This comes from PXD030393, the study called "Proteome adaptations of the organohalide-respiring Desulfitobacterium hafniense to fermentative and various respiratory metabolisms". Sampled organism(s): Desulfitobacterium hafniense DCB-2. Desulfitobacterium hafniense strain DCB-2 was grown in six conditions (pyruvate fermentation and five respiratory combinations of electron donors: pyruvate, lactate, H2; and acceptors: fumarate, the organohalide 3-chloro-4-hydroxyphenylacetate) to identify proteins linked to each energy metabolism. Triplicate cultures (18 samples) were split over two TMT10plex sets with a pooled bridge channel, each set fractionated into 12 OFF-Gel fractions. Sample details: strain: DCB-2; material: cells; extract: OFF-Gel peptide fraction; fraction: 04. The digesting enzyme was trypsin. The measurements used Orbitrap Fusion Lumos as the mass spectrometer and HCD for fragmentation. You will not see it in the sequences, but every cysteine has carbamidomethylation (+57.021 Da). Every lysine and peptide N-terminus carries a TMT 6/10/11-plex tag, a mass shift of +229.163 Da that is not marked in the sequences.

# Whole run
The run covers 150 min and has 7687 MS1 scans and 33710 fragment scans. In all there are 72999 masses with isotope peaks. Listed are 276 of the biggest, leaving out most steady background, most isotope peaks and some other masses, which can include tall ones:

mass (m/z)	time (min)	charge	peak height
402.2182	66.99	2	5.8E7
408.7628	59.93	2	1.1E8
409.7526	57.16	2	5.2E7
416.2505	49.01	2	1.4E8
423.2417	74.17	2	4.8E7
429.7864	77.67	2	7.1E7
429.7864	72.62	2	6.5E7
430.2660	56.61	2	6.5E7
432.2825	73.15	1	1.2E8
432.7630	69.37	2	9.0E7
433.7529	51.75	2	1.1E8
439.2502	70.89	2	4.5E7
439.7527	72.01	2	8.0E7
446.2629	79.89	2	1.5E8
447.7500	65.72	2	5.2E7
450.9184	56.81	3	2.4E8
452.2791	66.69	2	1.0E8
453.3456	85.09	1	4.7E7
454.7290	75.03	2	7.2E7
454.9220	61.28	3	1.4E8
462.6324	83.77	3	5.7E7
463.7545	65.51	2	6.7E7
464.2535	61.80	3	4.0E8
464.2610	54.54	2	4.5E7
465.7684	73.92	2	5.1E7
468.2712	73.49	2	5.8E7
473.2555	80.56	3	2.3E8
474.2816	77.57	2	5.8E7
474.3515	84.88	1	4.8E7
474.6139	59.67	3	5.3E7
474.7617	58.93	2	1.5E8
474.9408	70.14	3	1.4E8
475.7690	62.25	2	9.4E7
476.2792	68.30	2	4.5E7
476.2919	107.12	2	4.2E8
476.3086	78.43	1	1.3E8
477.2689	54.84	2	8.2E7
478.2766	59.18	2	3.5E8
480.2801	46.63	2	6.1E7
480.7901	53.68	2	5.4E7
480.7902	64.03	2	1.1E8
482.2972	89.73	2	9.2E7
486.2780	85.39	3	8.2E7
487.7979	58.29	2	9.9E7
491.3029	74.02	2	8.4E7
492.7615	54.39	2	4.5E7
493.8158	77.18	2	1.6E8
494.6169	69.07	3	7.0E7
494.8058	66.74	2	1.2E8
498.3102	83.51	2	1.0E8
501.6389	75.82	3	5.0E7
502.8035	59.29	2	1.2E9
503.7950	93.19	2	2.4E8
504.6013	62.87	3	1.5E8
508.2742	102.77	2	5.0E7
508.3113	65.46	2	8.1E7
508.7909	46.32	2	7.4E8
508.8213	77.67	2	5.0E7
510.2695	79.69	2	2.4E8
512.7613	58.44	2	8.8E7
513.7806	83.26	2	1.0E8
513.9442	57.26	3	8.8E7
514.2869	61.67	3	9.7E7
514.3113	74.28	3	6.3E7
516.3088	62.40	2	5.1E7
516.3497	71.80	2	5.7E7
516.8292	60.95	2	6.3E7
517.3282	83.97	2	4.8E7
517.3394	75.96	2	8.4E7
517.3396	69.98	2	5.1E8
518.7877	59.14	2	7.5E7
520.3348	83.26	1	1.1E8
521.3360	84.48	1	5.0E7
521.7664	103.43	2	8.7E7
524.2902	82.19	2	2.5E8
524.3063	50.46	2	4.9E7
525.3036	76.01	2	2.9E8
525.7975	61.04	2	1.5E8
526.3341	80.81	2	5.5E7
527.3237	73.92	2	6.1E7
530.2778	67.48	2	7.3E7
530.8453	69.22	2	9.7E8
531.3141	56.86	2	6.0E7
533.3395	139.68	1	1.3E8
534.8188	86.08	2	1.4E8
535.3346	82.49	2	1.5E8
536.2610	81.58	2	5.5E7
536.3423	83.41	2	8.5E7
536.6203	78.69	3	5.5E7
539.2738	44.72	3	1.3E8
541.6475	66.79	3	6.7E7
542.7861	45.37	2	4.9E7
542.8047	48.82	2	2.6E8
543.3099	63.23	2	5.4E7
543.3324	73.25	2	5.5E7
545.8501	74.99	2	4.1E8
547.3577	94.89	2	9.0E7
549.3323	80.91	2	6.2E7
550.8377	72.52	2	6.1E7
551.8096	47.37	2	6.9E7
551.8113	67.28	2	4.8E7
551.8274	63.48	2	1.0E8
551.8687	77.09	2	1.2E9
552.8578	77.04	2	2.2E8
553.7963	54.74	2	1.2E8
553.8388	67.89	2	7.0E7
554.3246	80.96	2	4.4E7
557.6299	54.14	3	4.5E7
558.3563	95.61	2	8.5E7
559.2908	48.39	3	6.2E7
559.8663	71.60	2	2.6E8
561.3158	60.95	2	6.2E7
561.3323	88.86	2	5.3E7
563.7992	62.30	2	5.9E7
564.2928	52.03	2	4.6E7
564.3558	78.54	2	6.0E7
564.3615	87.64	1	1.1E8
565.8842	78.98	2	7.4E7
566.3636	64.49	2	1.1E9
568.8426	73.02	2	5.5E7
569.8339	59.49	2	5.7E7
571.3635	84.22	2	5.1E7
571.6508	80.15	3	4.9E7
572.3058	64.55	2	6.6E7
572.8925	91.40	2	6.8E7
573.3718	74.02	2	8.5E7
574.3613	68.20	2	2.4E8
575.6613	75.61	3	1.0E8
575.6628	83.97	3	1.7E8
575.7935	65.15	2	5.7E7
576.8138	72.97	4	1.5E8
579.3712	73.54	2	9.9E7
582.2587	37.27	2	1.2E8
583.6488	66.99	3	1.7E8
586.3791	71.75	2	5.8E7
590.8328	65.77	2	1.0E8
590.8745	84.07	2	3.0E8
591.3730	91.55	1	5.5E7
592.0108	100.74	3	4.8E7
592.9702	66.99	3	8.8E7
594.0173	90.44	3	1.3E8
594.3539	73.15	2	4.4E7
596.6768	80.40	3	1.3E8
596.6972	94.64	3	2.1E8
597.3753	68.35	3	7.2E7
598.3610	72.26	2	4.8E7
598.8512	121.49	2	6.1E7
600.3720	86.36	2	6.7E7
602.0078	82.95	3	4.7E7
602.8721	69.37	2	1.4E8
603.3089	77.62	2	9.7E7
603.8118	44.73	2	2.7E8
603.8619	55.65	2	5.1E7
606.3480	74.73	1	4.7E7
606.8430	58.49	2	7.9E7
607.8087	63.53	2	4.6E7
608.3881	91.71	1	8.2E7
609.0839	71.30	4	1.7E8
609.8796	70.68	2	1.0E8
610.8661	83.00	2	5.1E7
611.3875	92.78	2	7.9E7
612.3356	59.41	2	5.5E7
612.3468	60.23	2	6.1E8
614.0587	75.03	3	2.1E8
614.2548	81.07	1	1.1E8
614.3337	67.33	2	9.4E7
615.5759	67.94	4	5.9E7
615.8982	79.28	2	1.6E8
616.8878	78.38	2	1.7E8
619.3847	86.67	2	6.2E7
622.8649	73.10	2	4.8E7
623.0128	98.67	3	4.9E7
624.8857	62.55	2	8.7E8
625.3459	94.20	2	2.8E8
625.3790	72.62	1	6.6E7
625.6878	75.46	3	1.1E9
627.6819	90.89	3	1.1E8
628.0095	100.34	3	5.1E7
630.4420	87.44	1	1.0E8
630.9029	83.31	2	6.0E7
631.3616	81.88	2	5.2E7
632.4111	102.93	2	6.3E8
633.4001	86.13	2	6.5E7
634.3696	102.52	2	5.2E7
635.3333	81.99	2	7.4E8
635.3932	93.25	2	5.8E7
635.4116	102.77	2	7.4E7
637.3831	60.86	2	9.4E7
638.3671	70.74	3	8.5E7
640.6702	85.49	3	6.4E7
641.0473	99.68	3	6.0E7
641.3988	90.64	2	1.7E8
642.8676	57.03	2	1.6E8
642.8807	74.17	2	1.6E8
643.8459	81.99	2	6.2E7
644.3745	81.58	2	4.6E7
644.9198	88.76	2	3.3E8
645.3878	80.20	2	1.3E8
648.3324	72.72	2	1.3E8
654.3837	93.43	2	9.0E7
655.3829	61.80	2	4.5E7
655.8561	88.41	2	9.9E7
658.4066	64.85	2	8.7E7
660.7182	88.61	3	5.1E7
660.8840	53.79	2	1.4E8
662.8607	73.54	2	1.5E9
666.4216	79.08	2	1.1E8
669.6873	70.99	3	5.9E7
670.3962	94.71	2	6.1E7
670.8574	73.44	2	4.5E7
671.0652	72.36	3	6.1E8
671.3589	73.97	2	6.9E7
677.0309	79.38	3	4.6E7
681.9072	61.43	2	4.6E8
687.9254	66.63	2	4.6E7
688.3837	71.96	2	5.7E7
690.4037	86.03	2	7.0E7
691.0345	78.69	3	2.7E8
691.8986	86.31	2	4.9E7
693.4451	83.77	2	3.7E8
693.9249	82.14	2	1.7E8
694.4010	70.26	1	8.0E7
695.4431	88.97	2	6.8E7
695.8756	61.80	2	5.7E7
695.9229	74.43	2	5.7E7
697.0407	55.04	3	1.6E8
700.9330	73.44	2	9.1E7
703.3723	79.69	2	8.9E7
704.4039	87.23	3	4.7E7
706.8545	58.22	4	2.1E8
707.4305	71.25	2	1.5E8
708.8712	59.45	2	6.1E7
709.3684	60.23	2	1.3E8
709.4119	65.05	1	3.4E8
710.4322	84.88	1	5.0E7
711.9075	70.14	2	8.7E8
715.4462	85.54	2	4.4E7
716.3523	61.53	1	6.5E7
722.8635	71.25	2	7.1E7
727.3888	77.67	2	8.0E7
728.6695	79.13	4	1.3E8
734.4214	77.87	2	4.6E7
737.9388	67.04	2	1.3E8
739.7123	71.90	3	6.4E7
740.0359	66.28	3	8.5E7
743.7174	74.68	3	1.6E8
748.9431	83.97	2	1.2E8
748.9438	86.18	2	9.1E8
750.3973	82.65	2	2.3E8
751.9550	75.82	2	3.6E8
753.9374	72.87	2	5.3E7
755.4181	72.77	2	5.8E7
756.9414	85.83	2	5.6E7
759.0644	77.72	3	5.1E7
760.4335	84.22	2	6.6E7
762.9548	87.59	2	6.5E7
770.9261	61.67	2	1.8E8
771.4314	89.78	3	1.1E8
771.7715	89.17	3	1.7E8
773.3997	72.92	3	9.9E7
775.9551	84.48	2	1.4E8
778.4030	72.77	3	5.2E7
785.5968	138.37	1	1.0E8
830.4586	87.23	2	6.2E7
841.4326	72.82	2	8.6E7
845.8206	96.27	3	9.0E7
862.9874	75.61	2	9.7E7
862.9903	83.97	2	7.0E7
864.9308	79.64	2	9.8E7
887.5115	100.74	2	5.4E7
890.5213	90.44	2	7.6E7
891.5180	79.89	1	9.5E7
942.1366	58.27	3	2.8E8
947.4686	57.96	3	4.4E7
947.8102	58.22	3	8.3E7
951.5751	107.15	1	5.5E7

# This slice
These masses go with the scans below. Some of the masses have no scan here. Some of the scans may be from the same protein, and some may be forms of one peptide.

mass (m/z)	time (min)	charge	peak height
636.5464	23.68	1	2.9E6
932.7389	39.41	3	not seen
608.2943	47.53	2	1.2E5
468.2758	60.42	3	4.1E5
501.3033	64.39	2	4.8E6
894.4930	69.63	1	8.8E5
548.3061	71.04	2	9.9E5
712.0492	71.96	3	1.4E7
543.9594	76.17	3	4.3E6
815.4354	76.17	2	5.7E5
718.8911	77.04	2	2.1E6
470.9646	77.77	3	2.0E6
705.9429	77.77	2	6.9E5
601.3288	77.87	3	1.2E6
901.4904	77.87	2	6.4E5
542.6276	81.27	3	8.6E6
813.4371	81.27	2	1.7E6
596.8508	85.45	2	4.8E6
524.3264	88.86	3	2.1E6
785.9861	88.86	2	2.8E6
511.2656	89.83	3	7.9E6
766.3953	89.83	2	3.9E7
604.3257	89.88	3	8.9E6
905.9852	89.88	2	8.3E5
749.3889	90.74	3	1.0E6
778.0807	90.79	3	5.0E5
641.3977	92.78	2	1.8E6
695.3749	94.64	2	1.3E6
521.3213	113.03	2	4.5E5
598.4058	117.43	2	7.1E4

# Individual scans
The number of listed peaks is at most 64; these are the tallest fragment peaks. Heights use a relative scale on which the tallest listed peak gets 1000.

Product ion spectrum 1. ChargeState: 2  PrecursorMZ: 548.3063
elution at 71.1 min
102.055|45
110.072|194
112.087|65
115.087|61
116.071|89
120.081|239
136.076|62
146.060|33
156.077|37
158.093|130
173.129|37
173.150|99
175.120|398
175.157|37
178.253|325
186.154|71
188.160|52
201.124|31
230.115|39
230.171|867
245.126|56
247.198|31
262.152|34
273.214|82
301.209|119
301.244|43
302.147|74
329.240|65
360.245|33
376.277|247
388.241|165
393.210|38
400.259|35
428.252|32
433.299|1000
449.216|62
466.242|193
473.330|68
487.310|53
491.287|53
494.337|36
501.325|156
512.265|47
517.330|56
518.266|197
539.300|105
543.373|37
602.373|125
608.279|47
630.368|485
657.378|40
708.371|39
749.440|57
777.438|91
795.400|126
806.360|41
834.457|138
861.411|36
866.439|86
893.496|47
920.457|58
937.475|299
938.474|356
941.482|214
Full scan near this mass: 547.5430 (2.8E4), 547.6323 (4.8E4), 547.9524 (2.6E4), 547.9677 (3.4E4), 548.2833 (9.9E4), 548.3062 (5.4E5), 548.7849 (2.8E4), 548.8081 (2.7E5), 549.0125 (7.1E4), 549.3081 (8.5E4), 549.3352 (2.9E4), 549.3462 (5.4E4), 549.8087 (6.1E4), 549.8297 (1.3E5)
Peak identities:
- immonium E, 102.06
- immonium R-NH3, 112.09
- immonium F, 120.08
- y1-NH3, 158.09
- y1, 175.12
- tag ion, 230.17
- y2-NH3, 245.13
- y2, 262.15
- a1, 273.21
- b1, 301.21
- y3-NH3, 302.15
- a2, 360.25
- b2, 388.24
- y4-NH3, 449.22
- y4, 466.24
- a3, 473.33
- b3, 501.33
- precursor-H2O²⁺, 539.30
- a4, 602.37
- b4, 630.37
- y6, 708.37
- a5, 749.44
- b5, 777.44
- y7, 795.40
- b6, 834.46
Putative peptide: ASLEFGSR, probability 0.99
From: ABC transporter related (Dhaf_4551, B8FWQ4)

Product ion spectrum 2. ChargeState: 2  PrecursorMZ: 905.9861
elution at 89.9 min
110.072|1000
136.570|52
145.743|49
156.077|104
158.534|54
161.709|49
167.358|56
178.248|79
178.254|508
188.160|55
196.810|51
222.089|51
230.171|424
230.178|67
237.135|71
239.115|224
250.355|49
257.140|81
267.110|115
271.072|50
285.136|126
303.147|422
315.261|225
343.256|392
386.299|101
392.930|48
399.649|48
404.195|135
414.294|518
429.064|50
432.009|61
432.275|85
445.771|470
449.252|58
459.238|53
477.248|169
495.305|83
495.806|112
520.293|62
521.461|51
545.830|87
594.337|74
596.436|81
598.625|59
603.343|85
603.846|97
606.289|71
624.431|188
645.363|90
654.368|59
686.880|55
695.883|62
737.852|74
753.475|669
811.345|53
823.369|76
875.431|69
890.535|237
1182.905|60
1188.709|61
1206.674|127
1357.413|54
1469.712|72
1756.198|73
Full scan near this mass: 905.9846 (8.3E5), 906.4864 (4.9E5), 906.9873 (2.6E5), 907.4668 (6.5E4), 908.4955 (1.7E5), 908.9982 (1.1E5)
Peak identities:
- immonium H, 110.07
- tag ion, 230.17
- internal HV, 237.14
- internal TH, 239.12
- internal EH, 267.11
- y2-H2O, 285.14
- y2, 303.15
- a1, 315.26
- b1, 343.26
- a2, 386.30
- y3, 404.20
- b2, 414.29
- internal PLEH, 477.25
- b7²⁺, 495.31
- b8²⁺, 545.83
- b9-H2O²⁺, 594.34
- a4, 596.44
- b9²⁺, 603.34
- b9²⁺ M+1, 603.85
- y5, 606.29
- b4, 624.43
- b5, 753.48
- b6, 890.54
Putative peptide: LAPLEHVTDTTTHF, probability 0.99
From: Transcriptional regulator, AsnC family (Dhaf_2404, B8FTJ8)

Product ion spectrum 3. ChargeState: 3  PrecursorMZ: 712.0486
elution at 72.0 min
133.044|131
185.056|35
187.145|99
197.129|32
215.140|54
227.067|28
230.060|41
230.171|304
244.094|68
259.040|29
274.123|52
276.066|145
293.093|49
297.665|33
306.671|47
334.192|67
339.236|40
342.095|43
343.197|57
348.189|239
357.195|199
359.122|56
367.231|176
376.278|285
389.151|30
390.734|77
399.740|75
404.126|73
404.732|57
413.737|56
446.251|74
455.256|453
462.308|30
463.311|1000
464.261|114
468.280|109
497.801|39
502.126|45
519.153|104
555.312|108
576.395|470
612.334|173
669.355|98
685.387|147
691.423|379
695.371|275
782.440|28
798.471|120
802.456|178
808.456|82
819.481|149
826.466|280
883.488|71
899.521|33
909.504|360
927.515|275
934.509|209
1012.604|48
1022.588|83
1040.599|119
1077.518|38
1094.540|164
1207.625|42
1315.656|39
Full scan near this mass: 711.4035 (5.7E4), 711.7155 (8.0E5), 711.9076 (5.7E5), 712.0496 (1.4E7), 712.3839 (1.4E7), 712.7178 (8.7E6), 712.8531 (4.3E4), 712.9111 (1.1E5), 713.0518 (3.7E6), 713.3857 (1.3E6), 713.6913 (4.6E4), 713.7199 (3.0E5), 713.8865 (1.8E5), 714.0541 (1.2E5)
Peak identities:
- immonium C(cam), 133.04
- internal TI-CO, 187.15
- internal TI-H2O, 197.13
- internal TI, 215.14
- tag ion, 230.17
- internal DQ, 244.09
- internal LC, 274.12
- internal CD, 276.07
- b4-H2O²⁺, 297.67
- b4²⁺, 306.67
- a1, 339.24
- b5-H2O²⁺, 348.19
- b5²⁺, 357.20
- internal DQD, 359.12
- b1, 367.23
- y1, 376.28
- internal LCD, 389.15
- internal CDQ, 404.13
- b6-H2O²⁺, 404.73
- b6²⁺, 413.74
- b7-H2O²⁺, 455.26
- y2, 463.31
- b7²⁺, 464.26
- b2, 468.28
- internal CDQD, 519.15
- b3, 555.31
- y3, 576.40
- b4, 612.33
- y4, 691.42
- b5-H2O, 695.37
- a6, 798.47
- y5-NH3, 802.46
- b6-H2O, 808.46
- y5, 819.48
- b6, 826.47
- a7, 899.52
- b7-H2O, 909.50
- b7, 927.52
- y6, 934.51
- a8, 1012.60
- b8-H2O, 1022.59
- b8, 1040.60
- y7-NH3, 1077.52
- y7, 1094.54
- y8, 1207.63
- b10, 1315.66
Putative peptide: HTSGTITLCDQDISK, probability 0.99
From: ABC transporter related (Dhaf_2258, B8FSS8)

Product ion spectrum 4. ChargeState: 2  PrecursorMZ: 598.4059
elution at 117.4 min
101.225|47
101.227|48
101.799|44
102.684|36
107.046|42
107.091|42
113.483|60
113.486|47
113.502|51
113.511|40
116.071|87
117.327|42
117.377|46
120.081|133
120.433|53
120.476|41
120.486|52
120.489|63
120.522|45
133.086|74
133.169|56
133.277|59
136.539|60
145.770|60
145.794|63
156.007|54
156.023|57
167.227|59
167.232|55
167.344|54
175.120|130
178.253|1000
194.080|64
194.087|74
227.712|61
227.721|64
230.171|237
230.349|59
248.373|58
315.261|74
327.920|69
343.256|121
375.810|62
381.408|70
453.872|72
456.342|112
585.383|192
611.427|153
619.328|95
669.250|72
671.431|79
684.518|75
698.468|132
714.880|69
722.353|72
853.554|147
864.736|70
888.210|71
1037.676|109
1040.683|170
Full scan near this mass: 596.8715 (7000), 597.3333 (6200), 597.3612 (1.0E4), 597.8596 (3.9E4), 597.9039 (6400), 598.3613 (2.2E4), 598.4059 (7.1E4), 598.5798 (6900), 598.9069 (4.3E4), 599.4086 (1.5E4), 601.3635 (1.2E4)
Peak identities:
- y1, 175.12
- tag ion, 230.17
- a1, 315.26
- b1, 343.26
- b2, 456.34
- b3, 585.38
- y5, 611.43
- b4, 698.47
- y7, 853.55
Putative peptide: ILELPILR, probability 0.90
From: Chromosome segregation ATPase-like protein (Dhaf_2035, B8FRF7)

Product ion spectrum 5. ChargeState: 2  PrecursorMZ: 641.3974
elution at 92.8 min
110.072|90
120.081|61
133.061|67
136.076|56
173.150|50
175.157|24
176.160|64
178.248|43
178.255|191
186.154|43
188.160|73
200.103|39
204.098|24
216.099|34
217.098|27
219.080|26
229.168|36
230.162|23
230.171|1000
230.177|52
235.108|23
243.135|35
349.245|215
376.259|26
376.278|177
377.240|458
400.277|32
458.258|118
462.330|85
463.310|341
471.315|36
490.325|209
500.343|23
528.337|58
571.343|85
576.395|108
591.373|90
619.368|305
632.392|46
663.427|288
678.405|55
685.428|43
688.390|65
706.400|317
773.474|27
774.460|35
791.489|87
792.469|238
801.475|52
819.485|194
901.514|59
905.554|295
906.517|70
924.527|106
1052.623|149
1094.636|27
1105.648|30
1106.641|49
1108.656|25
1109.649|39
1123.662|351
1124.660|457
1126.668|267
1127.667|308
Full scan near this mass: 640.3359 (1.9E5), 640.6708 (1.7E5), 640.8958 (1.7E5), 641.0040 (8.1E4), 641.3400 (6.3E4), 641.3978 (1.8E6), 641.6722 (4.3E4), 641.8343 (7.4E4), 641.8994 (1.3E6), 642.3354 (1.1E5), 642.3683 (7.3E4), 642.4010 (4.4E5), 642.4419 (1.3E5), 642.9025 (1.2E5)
Peak identities:
- immonium F, 120.08
- tag ion, 230.17
- internal LE, 243.14
- a1, 349.25
- y1, 376.28
- b1, 377.24
- a2, 462.33
- y2, 463.31
- b2, 490.33
- y3, 576.40
- a3, 591.37
- b3, 619.37
- precursor-H2O²⁺, 632.39
- y4, 663.43
- a4, 678.41
- b4-H2O, 688.39
- b4, 706.40
- y5-H2O, 774.46
- a5, 791.49
- y5, 792.47
- b5-H2O, 801.48
- b5, 819.49
- y6, 905.55
- b6, 906.52
Putative peptide: FLESISK, probability 0.99
From: DivIVA family protein (Dhaf_4043, B8FT37)

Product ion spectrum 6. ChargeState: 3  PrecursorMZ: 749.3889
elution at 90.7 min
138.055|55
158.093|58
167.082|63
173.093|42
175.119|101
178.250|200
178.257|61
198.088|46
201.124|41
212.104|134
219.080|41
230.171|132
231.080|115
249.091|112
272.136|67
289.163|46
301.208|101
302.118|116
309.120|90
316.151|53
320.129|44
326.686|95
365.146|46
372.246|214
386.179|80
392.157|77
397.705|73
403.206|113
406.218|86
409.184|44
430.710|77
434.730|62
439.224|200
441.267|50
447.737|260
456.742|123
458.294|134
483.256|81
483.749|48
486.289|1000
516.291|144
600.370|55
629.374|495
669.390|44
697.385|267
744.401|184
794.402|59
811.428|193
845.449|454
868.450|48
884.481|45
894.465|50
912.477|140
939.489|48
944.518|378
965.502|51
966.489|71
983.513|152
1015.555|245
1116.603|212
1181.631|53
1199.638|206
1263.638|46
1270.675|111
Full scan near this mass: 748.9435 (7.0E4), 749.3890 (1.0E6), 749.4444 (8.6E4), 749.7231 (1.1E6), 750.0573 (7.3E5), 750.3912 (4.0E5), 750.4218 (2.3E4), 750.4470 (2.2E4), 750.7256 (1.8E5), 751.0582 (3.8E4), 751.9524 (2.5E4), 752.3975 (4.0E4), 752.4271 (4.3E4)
Peak identities:
- y1-NH3, 158.09
- internal TA, 173.09
- y1, 175.12
- internal VT, 201.12
- internal NP, 212.10
- internal AM(ox), 219.08
- tag ion, 230.17
- internal M(ox)T-H2O, 231.08
- internal M(ox)T, 249.09
- y2-NH3, 272.14
- y2, 289.16
- b1, 301.21
- internal TAM(ox)-H2O, 302.12
- internal VTD, 316.15
- internal TAM(ox), 320.13
- b2, 372.25
- y3-NH3, 386.18
- y3, 403.21
- a3, 458.29
- b3, 486.29
- y4, 516.29
- y5, 629.37
- a5, 669.39
- b5, 697.39
- y6, 744.40
- b6-NH3, 794.40
- b6, 811.43
- y7, 845.45
- a7, 884.48
- b7-H2O, 894.47
- b7, 912.48
- y8, 944.52
- b8-H2O, 965.50
- b8-NH3, 966.49
- b8, 983.51
- y9, 1015.56
- y10, 1116.60
- y11-CH4SO, 1199.64
- y11, 1263.64
- y12-CH4SO, 1270.68
Putative peptide: AANPNNTAM(ox)TAVTDILNNR, probability 0.99
From: Swt1-like HEPN domain-containing protein (Dhaf_0639, B8FV58)

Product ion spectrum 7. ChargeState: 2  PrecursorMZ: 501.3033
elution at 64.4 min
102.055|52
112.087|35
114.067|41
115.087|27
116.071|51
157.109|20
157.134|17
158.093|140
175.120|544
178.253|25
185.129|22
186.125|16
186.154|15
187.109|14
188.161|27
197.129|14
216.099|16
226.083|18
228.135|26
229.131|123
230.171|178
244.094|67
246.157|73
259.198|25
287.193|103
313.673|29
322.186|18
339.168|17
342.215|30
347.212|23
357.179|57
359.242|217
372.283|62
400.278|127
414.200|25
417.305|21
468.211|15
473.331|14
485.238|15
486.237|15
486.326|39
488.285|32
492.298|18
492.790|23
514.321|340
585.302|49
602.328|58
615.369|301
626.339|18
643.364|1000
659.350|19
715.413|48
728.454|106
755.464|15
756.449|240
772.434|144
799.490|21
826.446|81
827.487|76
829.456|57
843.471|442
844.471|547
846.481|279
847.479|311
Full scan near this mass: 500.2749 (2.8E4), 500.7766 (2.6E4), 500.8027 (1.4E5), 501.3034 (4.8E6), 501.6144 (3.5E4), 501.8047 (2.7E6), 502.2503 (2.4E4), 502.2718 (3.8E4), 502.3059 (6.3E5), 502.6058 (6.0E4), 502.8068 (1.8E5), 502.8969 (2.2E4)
Peak identities:
- immonium E, 102.06
- immonium R-NH3, 112.09
- y1-H2O, 157.11
- internal IA-CO, 157.13
- y1-NH3, 158.09
- y1, 175.12
- internal IA, 185.13
- internal NE-CO, 216.10
- internal NE-H2O, 226.08
- internal LN, 228.14
- y2-NH3, 229.13
- tag ion, 230.17
- internal NE, 244.09
- y2, 246.16
- a1, 259.20
- b1, 287.19
- internal LNE-H2O, 339.17
- y3-NH3, 342.22
- internal LNE, 357.18
- y3, 359.24
- a2, 372.28
- b2, 400.28
- a3, 486.33
- y4, 488.29
- precursor-H2O²⁺, 492.30
- precursor-NH3²⁺, 492.79
- b3, 514.32
- y5-NH3, 585.30
- y5, 602.33
- a4, 615.37
- b4-NH3, 626.34
- b4, 643.36
- y6, 715.41
- a5, 728.45
- b5, 756.45
- a6, 799.49
- b6, 827.49
Putative peptide: GLNEIAR, probability 0.99
From: Leucine--tRNA ligase (leuS, B8FUR3)

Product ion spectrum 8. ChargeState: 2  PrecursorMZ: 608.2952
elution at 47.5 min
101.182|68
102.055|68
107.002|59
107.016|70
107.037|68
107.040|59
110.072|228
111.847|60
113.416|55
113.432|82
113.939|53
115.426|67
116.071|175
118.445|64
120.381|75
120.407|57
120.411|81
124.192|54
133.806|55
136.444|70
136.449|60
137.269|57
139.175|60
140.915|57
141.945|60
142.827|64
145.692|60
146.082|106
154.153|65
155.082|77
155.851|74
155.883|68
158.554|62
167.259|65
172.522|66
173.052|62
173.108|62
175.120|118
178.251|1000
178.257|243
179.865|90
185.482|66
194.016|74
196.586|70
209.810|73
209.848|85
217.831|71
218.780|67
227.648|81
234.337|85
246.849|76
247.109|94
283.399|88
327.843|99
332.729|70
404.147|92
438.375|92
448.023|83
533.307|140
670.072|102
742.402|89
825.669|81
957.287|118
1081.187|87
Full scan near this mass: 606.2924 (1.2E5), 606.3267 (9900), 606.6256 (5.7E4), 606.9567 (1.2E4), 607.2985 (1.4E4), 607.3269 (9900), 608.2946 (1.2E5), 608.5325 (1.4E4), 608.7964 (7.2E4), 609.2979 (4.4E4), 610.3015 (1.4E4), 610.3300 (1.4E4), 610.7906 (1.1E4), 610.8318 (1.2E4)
Peak identities: -
Putative peptide: not identified

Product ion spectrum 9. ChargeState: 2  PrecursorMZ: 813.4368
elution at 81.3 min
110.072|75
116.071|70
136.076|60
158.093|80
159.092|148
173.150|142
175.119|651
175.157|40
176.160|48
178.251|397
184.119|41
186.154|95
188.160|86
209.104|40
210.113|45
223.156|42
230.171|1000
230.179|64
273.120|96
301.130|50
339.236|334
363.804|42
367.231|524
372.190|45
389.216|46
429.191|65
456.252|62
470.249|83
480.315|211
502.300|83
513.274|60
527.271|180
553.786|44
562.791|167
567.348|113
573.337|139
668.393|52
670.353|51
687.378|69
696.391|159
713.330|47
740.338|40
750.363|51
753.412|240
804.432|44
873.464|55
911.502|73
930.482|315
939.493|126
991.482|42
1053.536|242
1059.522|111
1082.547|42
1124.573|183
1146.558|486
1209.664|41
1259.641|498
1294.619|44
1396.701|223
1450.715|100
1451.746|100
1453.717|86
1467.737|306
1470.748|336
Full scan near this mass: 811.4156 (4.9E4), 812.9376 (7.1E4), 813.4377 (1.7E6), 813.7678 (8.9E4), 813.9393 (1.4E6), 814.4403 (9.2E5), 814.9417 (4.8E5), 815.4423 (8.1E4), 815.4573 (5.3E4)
Peak identities:
- immonium H, 110.07
- y1-NH3, 158.09
- immonium W, 159.09
- y1, 175.12
- tag ion, 230.17
- y2-NH3, 273.12
- internal WN, 301.13
- a1, 339.24
- b1, 367.23
- y3-NH3, 372.19
- y3, 389.22
- internal GWNA, 429.19
- b6²⁺, 470.25
- b2, 480.32
- y4, 502.30
- b7²⁺, 527.27
- b8-H2O²⁺, 553.79
- b8²⁺, 562.79
- b3, 567.35
- y5, 573.34
- a4, 668.39
- y6-NH3, 670.35
- y6, 687.38
- b4, 696.39
- b5, 753.41
- precursor-H2O²⁺, 804.43
- y7, 873.46
- a6, 911.50
- y8, 930.48
- b6, 939.49
- b7, 1053.54
- y9, 1059.52
- b8, 1124.57
- y10, 1146.56
- y11, 1259.64
- b11, 1451.75
Putative peptide: HLSEGWNALVDR, probability 0.99
From: Swt1-like HEPN domain-containing protein (Dhaf_0639, B8FV58)

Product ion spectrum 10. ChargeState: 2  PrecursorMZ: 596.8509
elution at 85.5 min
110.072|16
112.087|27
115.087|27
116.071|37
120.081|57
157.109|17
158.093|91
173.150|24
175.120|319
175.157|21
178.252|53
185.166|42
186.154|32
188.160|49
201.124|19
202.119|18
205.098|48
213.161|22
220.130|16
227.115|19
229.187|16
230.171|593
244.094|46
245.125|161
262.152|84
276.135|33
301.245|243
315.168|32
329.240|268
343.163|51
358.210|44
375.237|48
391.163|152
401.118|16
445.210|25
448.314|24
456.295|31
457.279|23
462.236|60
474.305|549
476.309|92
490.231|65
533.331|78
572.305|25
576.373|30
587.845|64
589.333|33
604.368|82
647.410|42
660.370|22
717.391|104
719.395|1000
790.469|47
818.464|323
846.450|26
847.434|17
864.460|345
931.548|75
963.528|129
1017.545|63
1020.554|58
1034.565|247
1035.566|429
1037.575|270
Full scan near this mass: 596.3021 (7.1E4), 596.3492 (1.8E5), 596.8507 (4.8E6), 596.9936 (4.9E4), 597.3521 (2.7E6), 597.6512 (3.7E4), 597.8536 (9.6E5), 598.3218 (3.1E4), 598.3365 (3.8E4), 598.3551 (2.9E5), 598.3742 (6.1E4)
Peak identities:
- immonium R-NH3, 112.09
- immonium F, 120.08
- y1-H2O, 157.11
- y1-NH3, 158.09
- y1, 175.12
- internal VI-CO, 185.17
- internal IS, 201.12
- internal FG, 205.10
- internal VI, 213.16
- tag ion, 230.17
- internal GAD, 244.09
- y2-NH3, 245.13
- y2, 262.15
- internal FGA, 276.14
- a1, 301.25
- b1, 329.24
- internal GADV, 343.16
- y3-NH3, 358.21
- y3, 375.24
- internal FGAD, 391.16
- a2, 448.31
- y4-H2O, 456.30
- y4-NH3, 457.28
- y4, 474.31
- b2, 476.31
- b3, 533.33
- y5-NH3, 572.31
- a4, 576.37
- precursor-H2O²⁺, 587.85
- y5, 589.33
- b4, 604.37
- y6, 660.37
- y7, 717.39
- b5, 719.40
- a6, 790.47
- b6, 818.46
- y8-H2O, 846.45
- y8-NH3, 847.43
- y8, 864.46
- b7, 931.55
Putative peptide: VFGADVISR, probability 0.99
From: Ferredoxin (Dhaf_3310, B8G2H8)

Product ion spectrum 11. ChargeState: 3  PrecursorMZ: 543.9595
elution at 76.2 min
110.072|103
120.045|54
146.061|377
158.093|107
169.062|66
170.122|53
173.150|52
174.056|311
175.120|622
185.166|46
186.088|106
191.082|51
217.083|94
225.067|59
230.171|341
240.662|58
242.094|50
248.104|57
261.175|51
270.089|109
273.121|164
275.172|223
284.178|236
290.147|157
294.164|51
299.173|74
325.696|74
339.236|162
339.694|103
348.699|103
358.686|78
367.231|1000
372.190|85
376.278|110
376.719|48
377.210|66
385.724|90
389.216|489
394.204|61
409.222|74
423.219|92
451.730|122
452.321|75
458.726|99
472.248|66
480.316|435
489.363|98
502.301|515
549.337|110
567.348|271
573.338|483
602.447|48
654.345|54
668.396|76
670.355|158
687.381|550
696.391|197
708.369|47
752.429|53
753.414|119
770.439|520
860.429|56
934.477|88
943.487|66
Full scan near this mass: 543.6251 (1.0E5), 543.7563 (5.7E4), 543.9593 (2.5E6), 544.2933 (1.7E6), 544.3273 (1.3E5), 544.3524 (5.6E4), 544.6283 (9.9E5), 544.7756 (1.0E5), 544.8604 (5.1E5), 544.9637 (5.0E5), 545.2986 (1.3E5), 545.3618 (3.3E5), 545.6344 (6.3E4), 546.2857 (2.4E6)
Relative to scan 9, the neutral mass is about 4.00 Da heavier. The peaks in common include that scan's b3, b4, b5, y1, y3, y4, y5 and y6. Shifted by that mass, divided by the ion's charge: scan 9's b6 to 943.49, b6²⁺ to 472.25, y8 to 934.48.
Peak identities:
- immonium H, 110.07
- y1-NH3, 158.09
- y1, 175.12
- internal NA, 186.09
- internal SE, 217.08
- tag ion, 230.17
- b2²⁺, 240.66
- internal GW(kyn), 248.10
- y2-NH3, 273.12
- b3-H2O²⁺, 275.17
- b3²⁺, 284.18
- y2, 290.15
- internal NAL, 299.17
- a1, 339.24
- b4-H2O²⁺, 339.69
- b4²⁺, 348.70
- b1, 367.23
- y3-NH3, 372.19
- b5²⁺, 377.21
- y3, 389.22
- a2, 452.32
- b6²⁺, 472.25
- b2, 480.32
- y4, 502.30
- b3-H2O, 549.34
- b3, 567.35
- y5, 573.34
- a4, 668.40
- y6-NH3, 670.36
- y6, 687.38
- b4, 696.39
- b5, 753.41
- y7-NH3, 860.43
- y8, 934.48
- b6, 943.49
Putative peptide: HLSEGW(kyn)NALVDR, probability 0.90
From: Swt1-like HEPN domain-containing protein (Dhaf_0639, B8FV58)

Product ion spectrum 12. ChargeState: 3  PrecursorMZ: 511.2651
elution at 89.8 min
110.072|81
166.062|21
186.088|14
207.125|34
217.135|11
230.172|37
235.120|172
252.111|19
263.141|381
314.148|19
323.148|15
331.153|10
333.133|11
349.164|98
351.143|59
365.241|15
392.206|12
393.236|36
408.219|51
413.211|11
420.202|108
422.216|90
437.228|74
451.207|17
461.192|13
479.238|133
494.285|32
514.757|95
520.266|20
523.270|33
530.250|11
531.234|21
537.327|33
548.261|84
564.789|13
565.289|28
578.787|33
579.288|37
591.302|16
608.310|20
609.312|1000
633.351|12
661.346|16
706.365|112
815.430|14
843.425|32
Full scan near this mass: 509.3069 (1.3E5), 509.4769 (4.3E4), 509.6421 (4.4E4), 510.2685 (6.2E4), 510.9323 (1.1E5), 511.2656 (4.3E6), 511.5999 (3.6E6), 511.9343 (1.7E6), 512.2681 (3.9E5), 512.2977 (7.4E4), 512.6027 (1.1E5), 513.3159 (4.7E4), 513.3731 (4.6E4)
Peak identities:
- immonium H, 110.07
- internal NA, 186.09
- internal PH-CO, 207.13
- tag ion, 230.17
- internal PH, 235.12
- internal HN, 252.11
- y2, 263.14
- internal NAQ, 314.15
- internal HNA, 323.15
- internal PHN, 349.16
- a1, 365.24
- b1, 393.24
- b5-H2O²⁺, 413.21
- internal PHNA, 420.20
- b5²⁺, 422.22
- internal HNAQ, 451.21
- b6²⁺, 479.24
- b2, 494.29
- b7²⁺, 514.76
- internal PHNAQ, 548.26
- b8²⁺, 578.79
- b8²⁺ M+1, 579.29
- b3-H2O, 591.30
- b3, 609.31
- internal PHNAQL, 661.35
- b4, 706.37
- a5, 815.43
- b5, 843.43
Putative peptide: YTDPHNAQLPF, probability 0.99
From: Leucine--tRNA ligase (leuS, B8FUR3)

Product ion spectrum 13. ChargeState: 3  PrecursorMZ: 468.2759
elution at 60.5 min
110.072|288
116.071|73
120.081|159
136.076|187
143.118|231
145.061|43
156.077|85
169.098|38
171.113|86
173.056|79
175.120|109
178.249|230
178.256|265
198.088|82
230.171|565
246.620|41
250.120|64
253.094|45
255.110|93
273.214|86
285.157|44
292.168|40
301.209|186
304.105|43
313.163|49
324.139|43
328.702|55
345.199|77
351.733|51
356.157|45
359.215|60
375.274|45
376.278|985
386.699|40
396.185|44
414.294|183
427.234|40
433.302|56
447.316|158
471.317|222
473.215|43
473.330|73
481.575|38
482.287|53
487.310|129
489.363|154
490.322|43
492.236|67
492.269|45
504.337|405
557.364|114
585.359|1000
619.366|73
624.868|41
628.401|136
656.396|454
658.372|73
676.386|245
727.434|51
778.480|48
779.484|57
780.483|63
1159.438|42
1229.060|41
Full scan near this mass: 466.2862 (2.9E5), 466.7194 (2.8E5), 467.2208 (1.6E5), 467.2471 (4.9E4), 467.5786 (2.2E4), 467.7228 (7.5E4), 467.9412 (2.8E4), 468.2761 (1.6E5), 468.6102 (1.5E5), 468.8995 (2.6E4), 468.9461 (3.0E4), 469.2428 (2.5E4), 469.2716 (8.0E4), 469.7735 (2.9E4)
Peak identities:
- internal IG-CO, 143.12
- internal GD-CO, 145.06
- internal IG, 171.11
- internal GD, 173.06
- tag ion, 230.17
- a1, 273.21
- internal IGN, 285.16
- b1, 301.21
- y1, 376.28
- b2, 414.29
- y2, 447.32
- b3, 471.32
- y3-NH3, 487.31
- y3, 504.34
- a4, 557.36
- b4, 585.36
- y4, 619.37
- a5, 628.40
- b5, 656.40
- y5-H2O, 658.37
- y5, 676.39
- b6, 727.43
Putative peptide: AIGNAAGDGAK, probability 0.99
From: Ferredoxin (Dhaf_3310, B8G2H8)

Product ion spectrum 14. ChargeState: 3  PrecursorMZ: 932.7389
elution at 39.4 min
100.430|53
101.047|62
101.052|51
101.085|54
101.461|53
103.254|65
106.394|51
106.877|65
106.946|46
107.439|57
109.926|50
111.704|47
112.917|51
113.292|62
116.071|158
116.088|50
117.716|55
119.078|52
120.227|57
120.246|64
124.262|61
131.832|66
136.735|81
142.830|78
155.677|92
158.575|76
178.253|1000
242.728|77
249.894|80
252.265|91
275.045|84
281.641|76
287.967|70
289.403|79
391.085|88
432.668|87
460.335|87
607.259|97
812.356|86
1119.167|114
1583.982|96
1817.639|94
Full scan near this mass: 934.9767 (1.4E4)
Peak identities: -
Putative peptide: no confident match

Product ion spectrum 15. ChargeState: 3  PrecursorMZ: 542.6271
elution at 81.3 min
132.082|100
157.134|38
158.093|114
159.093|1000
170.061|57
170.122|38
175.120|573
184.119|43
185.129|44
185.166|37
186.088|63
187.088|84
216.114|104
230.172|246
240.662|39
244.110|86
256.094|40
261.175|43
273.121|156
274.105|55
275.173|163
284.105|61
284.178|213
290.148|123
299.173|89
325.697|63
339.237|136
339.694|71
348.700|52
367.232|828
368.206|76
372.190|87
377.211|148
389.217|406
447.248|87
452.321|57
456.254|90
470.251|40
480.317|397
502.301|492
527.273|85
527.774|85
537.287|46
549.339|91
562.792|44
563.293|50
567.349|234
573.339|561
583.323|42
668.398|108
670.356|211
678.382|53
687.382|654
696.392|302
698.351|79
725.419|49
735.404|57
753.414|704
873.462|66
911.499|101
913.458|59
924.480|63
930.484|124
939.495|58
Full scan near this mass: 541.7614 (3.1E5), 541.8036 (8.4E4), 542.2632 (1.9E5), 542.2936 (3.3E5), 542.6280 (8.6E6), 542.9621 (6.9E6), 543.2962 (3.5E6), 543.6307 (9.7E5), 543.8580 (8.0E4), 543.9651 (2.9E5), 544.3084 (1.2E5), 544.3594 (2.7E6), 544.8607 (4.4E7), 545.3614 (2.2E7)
Same neutral mass as scan 9, at another charge and at about the same time. Recurring here: scan 9's b8²⁺, y1, y3, y4, y5, y6, y7 and y8.
Peak identities:
- internal AL-CO, 157.13
- y1-NH3, 158.09
- immonium W, 159.09
- y1, 175.12
- b1²⁺, 184.12
- internal AL, 185.13
- internal NA, 186.09
- internal GW-CO, 216.11
- tag ion, 230.17
- b2²⁺, 240.66
- internal GW, 244.11
- internal SEG-H2O, 256.09
- y2-NH3, 273.12
- internal SEG, 274.11
- b3-H2O²⁺, 275.17
- b3²⁺, 284.18
- y2, 290.15
- internal NAL, 299.17
- a1, 339.24
- b4-H2O²⁺, 339.69
- b4²⁺, 348.70
- b1, 367.23
- b5-H2O²⁺, 368.21
- y3-NH3, 372.19
- b5²⁺, 377.21
- y3, 389.22
- a2, 452.32
- b6²⁺, 470.25
- b2, 480.32
- y4, 502.30
- b7²⁺, 527.27
- b7²⁺ M+1, 527.77
- b3-H2O, 549.34
- b8²⁺, 562.79
- b8²⁺ M+1, 563.29
- b3, 567.35
- y5, 573.34
- a4, 668.40
- y6-NH3, 670.36
- b4-H2O, 678.38
- y6, 687.38
- b4, 696.39
- a5, 725.42
- b5-H2O, 735.40
- b5, 753.41
- y7, 873.46
- a6, 911.50
- y8-NH3, 913.46
- y8, 930.48
- b6, 939.50
Putative peptide: HLSEGWNALVDR, probability 0.99
From: Swt1-like HEPN domain-containing protein (Dhaf_0639, B8FV58)

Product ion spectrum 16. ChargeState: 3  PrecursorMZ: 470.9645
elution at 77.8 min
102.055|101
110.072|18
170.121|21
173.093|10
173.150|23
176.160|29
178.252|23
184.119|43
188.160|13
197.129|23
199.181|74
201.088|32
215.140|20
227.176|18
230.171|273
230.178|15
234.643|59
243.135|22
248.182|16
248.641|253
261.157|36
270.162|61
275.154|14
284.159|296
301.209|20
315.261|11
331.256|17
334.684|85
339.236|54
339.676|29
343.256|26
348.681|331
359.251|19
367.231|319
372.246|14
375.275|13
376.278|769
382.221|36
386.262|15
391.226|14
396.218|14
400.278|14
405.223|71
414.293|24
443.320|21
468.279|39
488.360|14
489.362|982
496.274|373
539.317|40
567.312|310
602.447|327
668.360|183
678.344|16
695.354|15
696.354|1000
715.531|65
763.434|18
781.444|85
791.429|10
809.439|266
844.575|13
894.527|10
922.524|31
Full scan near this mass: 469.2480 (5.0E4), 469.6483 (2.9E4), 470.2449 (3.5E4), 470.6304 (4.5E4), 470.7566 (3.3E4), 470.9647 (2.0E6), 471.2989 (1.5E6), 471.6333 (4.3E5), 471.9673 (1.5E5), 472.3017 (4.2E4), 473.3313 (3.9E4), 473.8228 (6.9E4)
Peak identities:
- immonium E, 102.06
- immonium H, 110.07
- internal EA-CO, 173.09
- b1²⁺, 184.12
- internal LL-CO, 199.18
- internal EA, 201.09
- internal EL-CO, 215.14
- internal LL, 227.18
- tag ion, 230.17
- internal EL, 243.14
- b2²⁺, 248.64
- b3-H2O²⁺, 275.15
- b3²⁺, 284.16
- a1, 339.24
- b4-H2O²⁺, 339.68
- b4²⁺, 348.68
- y1-NH3, 359.25
- b1, 367.23
- y1, 376.28
- b5-H2O²⁺, 396.22
- b5²⁺, 405.22
- a2, 468.28
- y2, 489.36
- b2, 496.27
- a3, 539.32
- b3, 567.31
- y3, 602.45
- a4, 668.36
- b4-H2O, 678.34
- b4, 696.35
- y4, 715.53
- a5, 781.44
- b5-H2O, 791.43
- b5, 809.44
- y5, 844.58
- a6, 894.53
- b6, 922.52
Putative peptide: HEAELLLK, probability 0.99
From: DivIVA family protein (Dhaf_4043, B8FT37)

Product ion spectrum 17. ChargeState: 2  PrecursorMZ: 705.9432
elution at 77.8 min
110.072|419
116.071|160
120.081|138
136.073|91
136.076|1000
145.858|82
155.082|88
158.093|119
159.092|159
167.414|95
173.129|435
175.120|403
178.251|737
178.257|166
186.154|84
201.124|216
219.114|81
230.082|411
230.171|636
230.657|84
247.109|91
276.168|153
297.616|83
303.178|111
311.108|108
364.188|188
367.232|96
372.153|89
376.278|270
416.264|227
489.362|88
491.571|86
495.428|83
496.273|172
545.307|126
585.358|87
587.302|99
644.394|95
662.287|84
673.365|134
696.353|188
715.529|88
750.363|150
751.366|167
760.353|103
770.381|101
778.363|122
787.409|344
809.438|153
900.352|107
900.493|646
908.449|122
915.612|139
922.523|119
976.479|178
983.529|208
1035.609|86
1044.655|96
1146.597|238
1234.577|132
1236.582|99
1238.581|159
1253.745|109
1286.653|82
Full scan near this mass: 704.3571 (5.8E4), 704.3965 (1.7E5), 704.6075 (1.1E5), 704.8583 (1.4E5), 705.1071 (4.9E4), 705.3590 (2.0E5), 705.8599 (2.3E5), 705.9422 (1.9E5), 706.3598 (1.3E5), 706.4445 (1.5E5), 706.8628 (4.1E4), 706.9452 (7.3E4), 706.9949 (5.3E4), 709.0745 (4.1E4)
The same neutral mass as scan 16, in a different charge state and at about the same time. Shared peaks include scan 16's b1, b2, b4, b5, b6, y1, y2 and y4.
Peak identities:
- immonium H, 110.07
- tag ion, 230.17
- b1, 367.23
- y1, 376.28
- y2, 489.36
- b2, 496.27
- b4, 696.35
- y4, 715.53
- b5, 809.44
- y6, 915.61
- b6, 922.52
- b7, 1035.61
- y7, 1044.66
Putative peptide: HEAELLLK, probability 0.99
From: DivIVA family protein (Dhaf_4043, B8FT37)

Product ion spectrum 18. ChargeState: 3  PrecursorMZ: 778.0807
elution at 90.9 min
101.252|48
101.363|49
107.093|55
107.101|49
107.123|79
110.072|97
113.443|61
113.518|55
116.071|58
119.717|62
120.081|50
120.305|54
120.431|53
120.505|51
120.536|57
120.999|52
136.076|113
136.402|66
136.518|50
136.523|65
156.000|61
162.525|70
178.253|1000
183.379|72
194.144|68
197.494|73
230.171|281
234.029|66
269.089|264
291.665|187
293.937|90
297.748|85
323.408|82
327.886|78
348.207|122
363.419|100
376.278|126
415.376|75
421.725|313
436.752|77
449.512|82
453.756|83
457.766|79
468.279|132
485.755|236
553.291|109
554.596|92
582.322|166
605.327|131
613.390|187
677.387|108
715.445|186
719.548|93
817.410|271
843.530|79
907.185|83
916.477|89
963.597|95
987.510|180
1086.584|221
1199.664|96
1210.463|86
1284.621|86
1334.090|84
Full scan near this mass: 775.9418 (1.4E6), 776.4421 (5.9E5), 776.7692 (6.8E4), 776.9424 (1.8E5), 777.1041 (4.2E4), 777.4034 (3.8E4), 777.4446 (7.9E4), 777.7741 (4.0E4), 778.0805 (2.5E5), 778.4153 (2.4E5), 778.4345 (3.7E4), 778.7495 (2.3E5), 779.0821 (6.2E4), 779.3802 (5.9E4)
Peak identities:
- immonium H, 110.07
- immonium Y, 136.08
- tag ion, 230.17
- b3²⁺, 291.67
- b4²⁺, 348.21
- b5²⁺, 421.73
- b2, 468.28
- b6²⁺, 485.76
- b3, 582.32
- y5, 605.33
- y7, 817.41
- y8, 916.48
- y9, 987.51
- y10, 1086.58
- y11, 1199.66
Putative peptide: THNLM(ox)QYLVAVPDETISR, probability 0.99
From: Chromosome segregation ATPase-like protein (Dhaf_2035, B8FRF7)

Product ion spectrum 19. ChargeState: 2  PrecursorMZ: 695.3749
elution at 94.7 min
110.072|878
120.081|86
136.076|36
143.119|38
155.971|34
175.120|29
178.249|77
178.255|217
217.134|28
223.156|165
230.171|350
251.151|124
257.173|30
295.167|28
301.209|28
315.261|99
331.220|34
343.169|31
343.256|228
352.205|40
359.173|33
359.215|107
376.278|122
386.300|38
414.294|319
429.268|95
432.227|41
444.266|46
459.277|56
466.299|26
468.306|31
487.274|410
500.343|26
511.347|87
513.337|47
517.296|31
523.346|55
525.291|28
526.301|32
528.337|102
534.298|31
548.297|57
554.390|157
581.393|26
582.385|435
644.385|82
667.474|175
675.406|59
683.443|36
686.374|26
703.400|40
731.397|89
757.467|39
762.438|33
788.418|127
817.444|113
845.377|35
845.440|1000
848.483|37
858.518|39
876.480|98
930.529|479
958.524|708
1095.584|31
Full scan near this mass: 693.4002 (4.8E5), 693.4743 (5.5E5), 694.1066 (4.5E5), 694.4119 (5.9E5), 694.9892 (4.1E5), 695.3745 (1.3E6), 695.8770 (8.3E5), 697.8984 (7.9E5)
Peak identities:
- immonium H, 110.07
- immonium F, 120.08
- immonium Y, 136.08
- internal IH-CO, 223.16
- tag ion, 230.17
- internal IH, 251.15
- y2, 295.17
- a1, 331.22
- internal PFGG, 359.17
- b1, 359.22
- y3, 432.23
- a2, 459.28
- b2, 487.27
- b8²⁺, 548.30
- precursor-H2O²⁺, 686.37
- a4, 703.40
- b4, 731.40
- b5, 788.42
- a6, 817.44
- b6, 845.44
- a7, 930.53
- b7, 958.52
- b8, 1095.58
Putative peptide: EQPFGGIHIY, probability 0.99
From: Swt1-like HEPN domain-containing protein (Dhaf_0639, B8FV58)

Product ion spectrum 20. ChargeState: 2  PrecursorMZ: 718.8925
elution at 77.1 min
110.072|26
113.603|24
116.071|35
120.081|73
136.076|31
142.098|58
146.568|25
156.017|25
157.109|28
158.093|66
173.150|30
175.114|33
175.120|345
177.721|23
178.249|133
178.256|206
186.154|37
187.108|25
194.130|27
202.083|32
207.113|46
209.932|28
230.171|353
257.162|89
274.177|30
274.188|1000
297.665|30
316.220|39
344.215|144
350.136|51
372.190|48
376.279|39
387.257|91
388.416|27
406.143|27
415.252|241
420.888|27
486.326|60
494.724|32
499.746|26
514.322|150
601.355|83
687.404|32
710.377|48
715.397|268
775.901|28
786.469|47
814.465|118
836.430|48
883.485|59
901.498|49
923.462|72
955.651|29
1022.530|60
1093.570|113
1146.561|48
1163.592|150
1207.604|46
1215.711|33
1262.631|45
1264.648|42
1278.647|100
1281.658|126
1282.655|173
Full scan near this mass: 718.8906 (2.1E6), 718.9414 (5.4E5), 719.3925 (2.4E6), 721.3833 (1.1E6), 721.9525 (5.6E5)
Peak identities:
- immonium F, 120.08
- y1-H2O, 157.11
- y1-NH3, 158.09
- y1, 175.12
- internal VS, 187.11
- internal SN, 202.08
- tag ion, 230.17
- y2-NH3, 257.16
- y2, 274.19
- a1, 316.22
- b1, 344.22
- internal SFD, 350.14
- y3-NH3, 372.19
- a2, 387.26
- b2, 415.25
- a3, 486.33
- b3, 514.32
- b4, 601.36
- a5, 687.40
- precursor-NH3²⁺, 710.38
- b5, 715.40
- a6, 786.47
- b6, 814.47
- y7, 836.43
- b7-H2O, 883.49
- b7, 901.50
- y8, 923.46
- y9, 1022.53
- y10, 1093.57
- b9-NH3, 1146.56
- b9, 1163.59
Putative peptide: NAVSNVSFDVR, probability 0.99
From: ABC transporter related (Dhaf_2258, B8FSS8)

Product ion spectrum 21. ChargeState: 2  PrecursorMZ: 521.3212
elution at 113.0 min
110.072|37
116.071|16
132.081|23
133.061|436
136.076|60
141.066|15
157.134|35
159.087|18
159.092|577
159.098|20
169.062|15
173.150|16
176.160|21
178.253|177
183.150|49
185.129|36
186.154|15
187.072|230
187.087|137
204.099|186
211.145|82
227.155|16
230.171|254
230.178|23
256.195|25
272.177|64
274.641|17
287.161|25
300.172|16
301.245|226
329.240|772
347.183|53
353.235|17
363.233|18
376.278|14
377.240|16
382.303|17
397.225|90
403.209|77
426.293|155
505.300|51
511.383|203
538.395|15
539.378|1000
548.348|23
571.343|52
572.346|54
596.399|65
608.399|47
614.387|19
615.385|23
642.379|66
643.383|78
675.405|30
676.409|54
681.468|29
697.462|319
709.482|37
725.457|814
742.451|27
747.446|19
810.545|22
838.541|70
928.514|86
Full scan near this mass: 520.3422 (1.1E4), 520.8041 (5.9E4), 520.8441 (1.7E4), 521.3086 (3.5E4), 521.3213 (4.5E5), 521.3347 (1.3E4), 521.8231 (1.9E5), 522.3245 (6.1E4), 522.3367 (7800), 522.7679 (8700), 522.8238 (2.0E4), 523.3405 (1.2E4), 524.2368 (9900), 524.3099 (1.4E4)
Peak identities:
- y1, 133.06
- internal IA-CO, 157.13
- immonium W, 159.09
- internal PI-CO, 183.15
- internal IA, 185.13
- y2-NH3, 187.07
- y2, 204.10
- internal PI, 211.15
- tag ion, 230.17
- internal IW-CO, 272.18
- internal IW, 300.17
- a1, 301.25
- b1, 329.24
- internal PIW, 397.23
- b2, 426.29
- a3, 511.38
- b3, 539.38
- a4, 697.46
- b4, 725.46
- a5, 810.55
- b5, 838.54
Putative peptide: VPIWIAN, probability 0.95
From: Leucine--tRNA ligase (leuS, B8FUR3)

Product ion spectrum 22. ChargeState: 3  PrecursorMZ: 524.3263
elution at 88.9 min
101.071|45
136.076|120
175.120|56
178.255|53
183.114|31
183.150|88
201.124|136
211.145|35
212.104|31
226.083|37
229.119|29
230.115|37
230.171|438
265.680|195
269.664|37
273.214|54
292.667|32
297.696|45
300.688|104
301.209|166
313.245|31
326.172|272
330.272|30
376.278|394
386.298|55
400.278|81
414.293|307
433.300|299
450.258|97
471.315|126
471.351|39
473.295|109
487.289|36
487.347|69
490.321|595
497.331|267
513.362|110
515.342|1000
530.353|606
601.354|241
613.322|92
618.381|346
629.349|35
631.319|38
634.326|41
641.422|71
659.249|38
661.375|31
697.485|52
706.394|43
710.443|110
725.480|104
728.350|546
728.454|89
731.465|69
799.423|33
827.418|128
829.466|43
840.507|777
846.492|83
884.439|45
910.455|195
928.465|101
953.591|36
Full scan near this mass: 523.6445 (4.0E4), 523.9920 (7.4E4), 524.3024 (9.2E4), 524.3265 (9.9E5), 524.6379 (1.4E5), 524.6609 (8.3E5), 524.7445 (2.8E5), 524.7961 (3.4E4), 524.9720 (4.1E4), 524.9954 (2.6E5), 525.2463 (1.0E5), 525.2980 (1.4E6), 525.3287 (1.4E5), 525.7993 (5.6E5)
Peak identities:
- immonium Q, 101.07
- internal PI-CO, 183.15
- internal ID-CO, 201.12
- internal PI, 211.15
- internal ID, 229.12
- tag ion, 230.17
- a1, 273.21
- b1, 301.21
- internal PID, 326.17
- y1, 376.28
- a2, 386.30
- b2, 414.29
- y2-NH3, 473.30
- a3, 487.35
- y2, 490.32
- b3-H2O, 497.33
- b3, 515.34
- y3-NH3, 601.35
- y3, 618.38
- a5, 697.49
- b5, 725.48
- y4, 731.47
- y5-NH3, 829.47
- b6, 840.51
- y5, 846.49
- b7, 953.59
Putative peptide: ALTPIDIQNK, probability 0.99
From: DivIVA family protein (Dhaf_4043, B8FT37)
Probably mixed in: GYYDVTLPGK (3+), giving y2 433.30, b2 450.26, y3 530.35, b3 613.32, b4 728.35, b5 827.42, b6 928.47

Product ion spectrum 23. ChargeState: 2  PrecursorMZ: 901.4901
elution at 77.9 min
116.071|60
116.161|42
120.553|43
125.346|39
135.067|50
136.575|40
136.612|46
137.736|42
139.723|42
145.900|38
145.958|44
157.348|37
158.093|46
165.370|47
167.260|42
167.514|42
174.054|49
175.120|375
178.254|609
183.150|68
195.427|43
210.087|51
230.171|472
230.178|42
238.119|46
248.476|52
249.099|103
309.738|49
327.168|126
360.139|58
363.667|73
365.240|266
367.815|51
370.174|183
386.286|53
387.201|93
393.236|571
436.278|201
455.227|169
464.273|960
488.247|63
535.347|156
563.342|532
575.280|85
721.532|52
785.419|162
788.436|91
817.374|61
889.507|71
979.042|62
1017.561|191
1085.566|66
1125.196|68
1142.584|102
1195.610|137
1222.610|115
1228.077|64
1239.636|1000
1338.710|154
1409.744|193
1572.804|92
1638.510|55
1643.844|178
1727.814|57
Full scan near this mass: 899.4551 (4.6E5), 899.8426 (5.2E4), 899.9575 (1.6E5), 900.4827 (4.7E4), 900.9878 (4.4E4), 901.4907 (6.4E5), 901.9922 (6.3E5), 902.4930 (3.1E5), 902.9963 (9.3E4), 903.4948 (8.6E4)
Peak identities:
- y1-NH3, 158.09
- y1, 175.12
- tag ion, 230.17
- internal PGTA, 327.17
- a1, 365.24
- y3-NH3, 370.17
- y3, 387.20
- b1, 393.24
- a2, 436.28
- internal PGTAQ, 455.23
- b2, 464.27
- y4, 488.25
- a3, 535.35
- b3, 563.34
- y5, 575.28
- y7, 785.42
- b7, 889.51
- b8, 1017.56
- y10, 1085.57
- y11, 1142.58
- y12-NH3, 1222.61
- y12, 1239.64
- y13, 1338.71
- y14, 1409.74
Putative peptide: YAVPGTAQPLSTPDR, probability 0.99
From: Arginine repressor (argR, B8FQ41)

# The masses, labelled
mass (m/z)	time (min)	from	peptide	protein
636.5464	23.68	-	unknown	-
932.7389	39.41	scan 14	unknown	-
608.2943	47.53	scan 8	unknown	-
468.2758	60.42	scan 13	AIGNAAGDGAK	Ferredoxin (B8G2H8)
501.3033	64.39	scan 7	GLNEIAR	leuS
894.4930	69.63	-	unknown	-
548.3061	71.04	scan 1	ASLEFGSR	ABC transporter related (B8FWQ4)
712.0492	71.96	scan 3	HTSGTITLCDQDISK	ABC transporter related (B8FSS8)
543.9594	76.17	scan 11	HLSEGW(kyn)NALVDR	Swt1-like HEPN domain-containing protein (B8FV58)
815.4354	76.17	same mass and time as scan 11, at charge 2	HLSEGW(kyn)NALVDR	Swt1-like HEPN domain-containing protein (B8FV58)
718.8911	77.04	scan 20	NAVSNVSFDVR	ABC transporter related (B8FSS8)
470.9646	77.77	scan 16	HEAELLLK	DivIVA family protein (B8FT37)
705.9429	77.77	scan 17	HEAELLLK	DivIVA family protein (B8FT37)
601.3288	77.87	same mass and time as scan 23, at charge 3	YAVPGTAQPLSTPDR	argR
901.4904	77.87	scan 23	YAVPGTAQPLSTPDR	argR
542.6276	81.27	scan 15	HLSEGWNALVDR	Swt1-like HEPN domain-containing protein (B8FV58)
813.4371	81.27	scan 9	HLSEGWNALVDR	Swt1-like HEPN domain-containing protein (B8FV58)
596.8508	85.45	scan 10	VFGADVISR	Ferredoxin (B8G2H8)
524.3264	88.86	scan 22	ALTPIDIQNK	DivIVA family protein (B8FT37)
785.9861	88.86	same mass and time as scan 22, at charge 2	ALTPIDIQNK	DivIVA family protein (B8FT37)
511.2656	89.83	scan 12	YTDPHNAQLPF	leuS
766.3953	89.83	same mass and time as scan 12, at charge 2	YTDPHNAQLPF	leuS
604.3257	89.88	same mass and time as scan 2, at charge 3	LAPLEHVTDTTTHF	Transcriptional regulator, AsnC family (B8FTJ8)
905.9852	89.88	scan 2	LAPLEHVTDTTTHF	Transcriptional regulator, AsnC family (B8FTJ8)
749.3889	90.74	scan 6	AANPNNTAM(ox)TAVTDILNNR	Swt1-like HEPN domain-containing protein (B8FV58)
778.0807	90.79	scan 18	THNLM(ox)QYLVAVPDETISR	Chromosome segregation ATPase-like protein (B8FRF7)
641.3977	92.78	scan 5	FLESISK	DivIVA family protein (B8FT37)
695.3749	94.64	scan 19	EQPFGGIHIY	Swt1-like HEPN domain-containing protein (B8FV58)
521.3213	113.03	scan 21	VPIWIAN	leuS
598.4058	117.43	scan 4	ILELPILR	Chromosome segregation ATPase-like protein (B8FRF7)

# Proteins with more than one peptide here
- Scans 3 and 20: 2 peptides of ABC transporter related (Dhaf_2258, B8FSS8). These scans cover residues 273-283 and 311-325 of its 514 residues.
- Scans 4 and 18: 2 peptides of Chromosome segregation ATPase-like protein (Dhaf_2035, B8FRF7). These scans cover residues 656-663 and 669-686 of its 1370 residues.
- Scans 5, 16, 17 and 22: 3 peptides of DivIVA family protein (Dhaf_4043, B8FT37). These scans cover residues 2-11, 28-34 and 87-94 of its 152 residues.
- Scans 6, 9, 11, 15 and 19: 3 peptides of Swt1-like HEPN domain-containing protein (Dhaf_0639, B8FV58). These scans cover residues 589-600, 728-737 and 763-781 of its 1137 residues.
- Scans 7, 12 and 21: 3 peptides of Leucine--tRNA ligase (leuS, B8FUR3). These scans cover residues 290-296, 321-327 and 511-521 of its 827 residues.
- Scans 10 and 13: 2 peptides of Ferredoxin (Dhaf_3310, B8G2H8). These scans cover residues 223-231 and 556-566 of its 608 residues.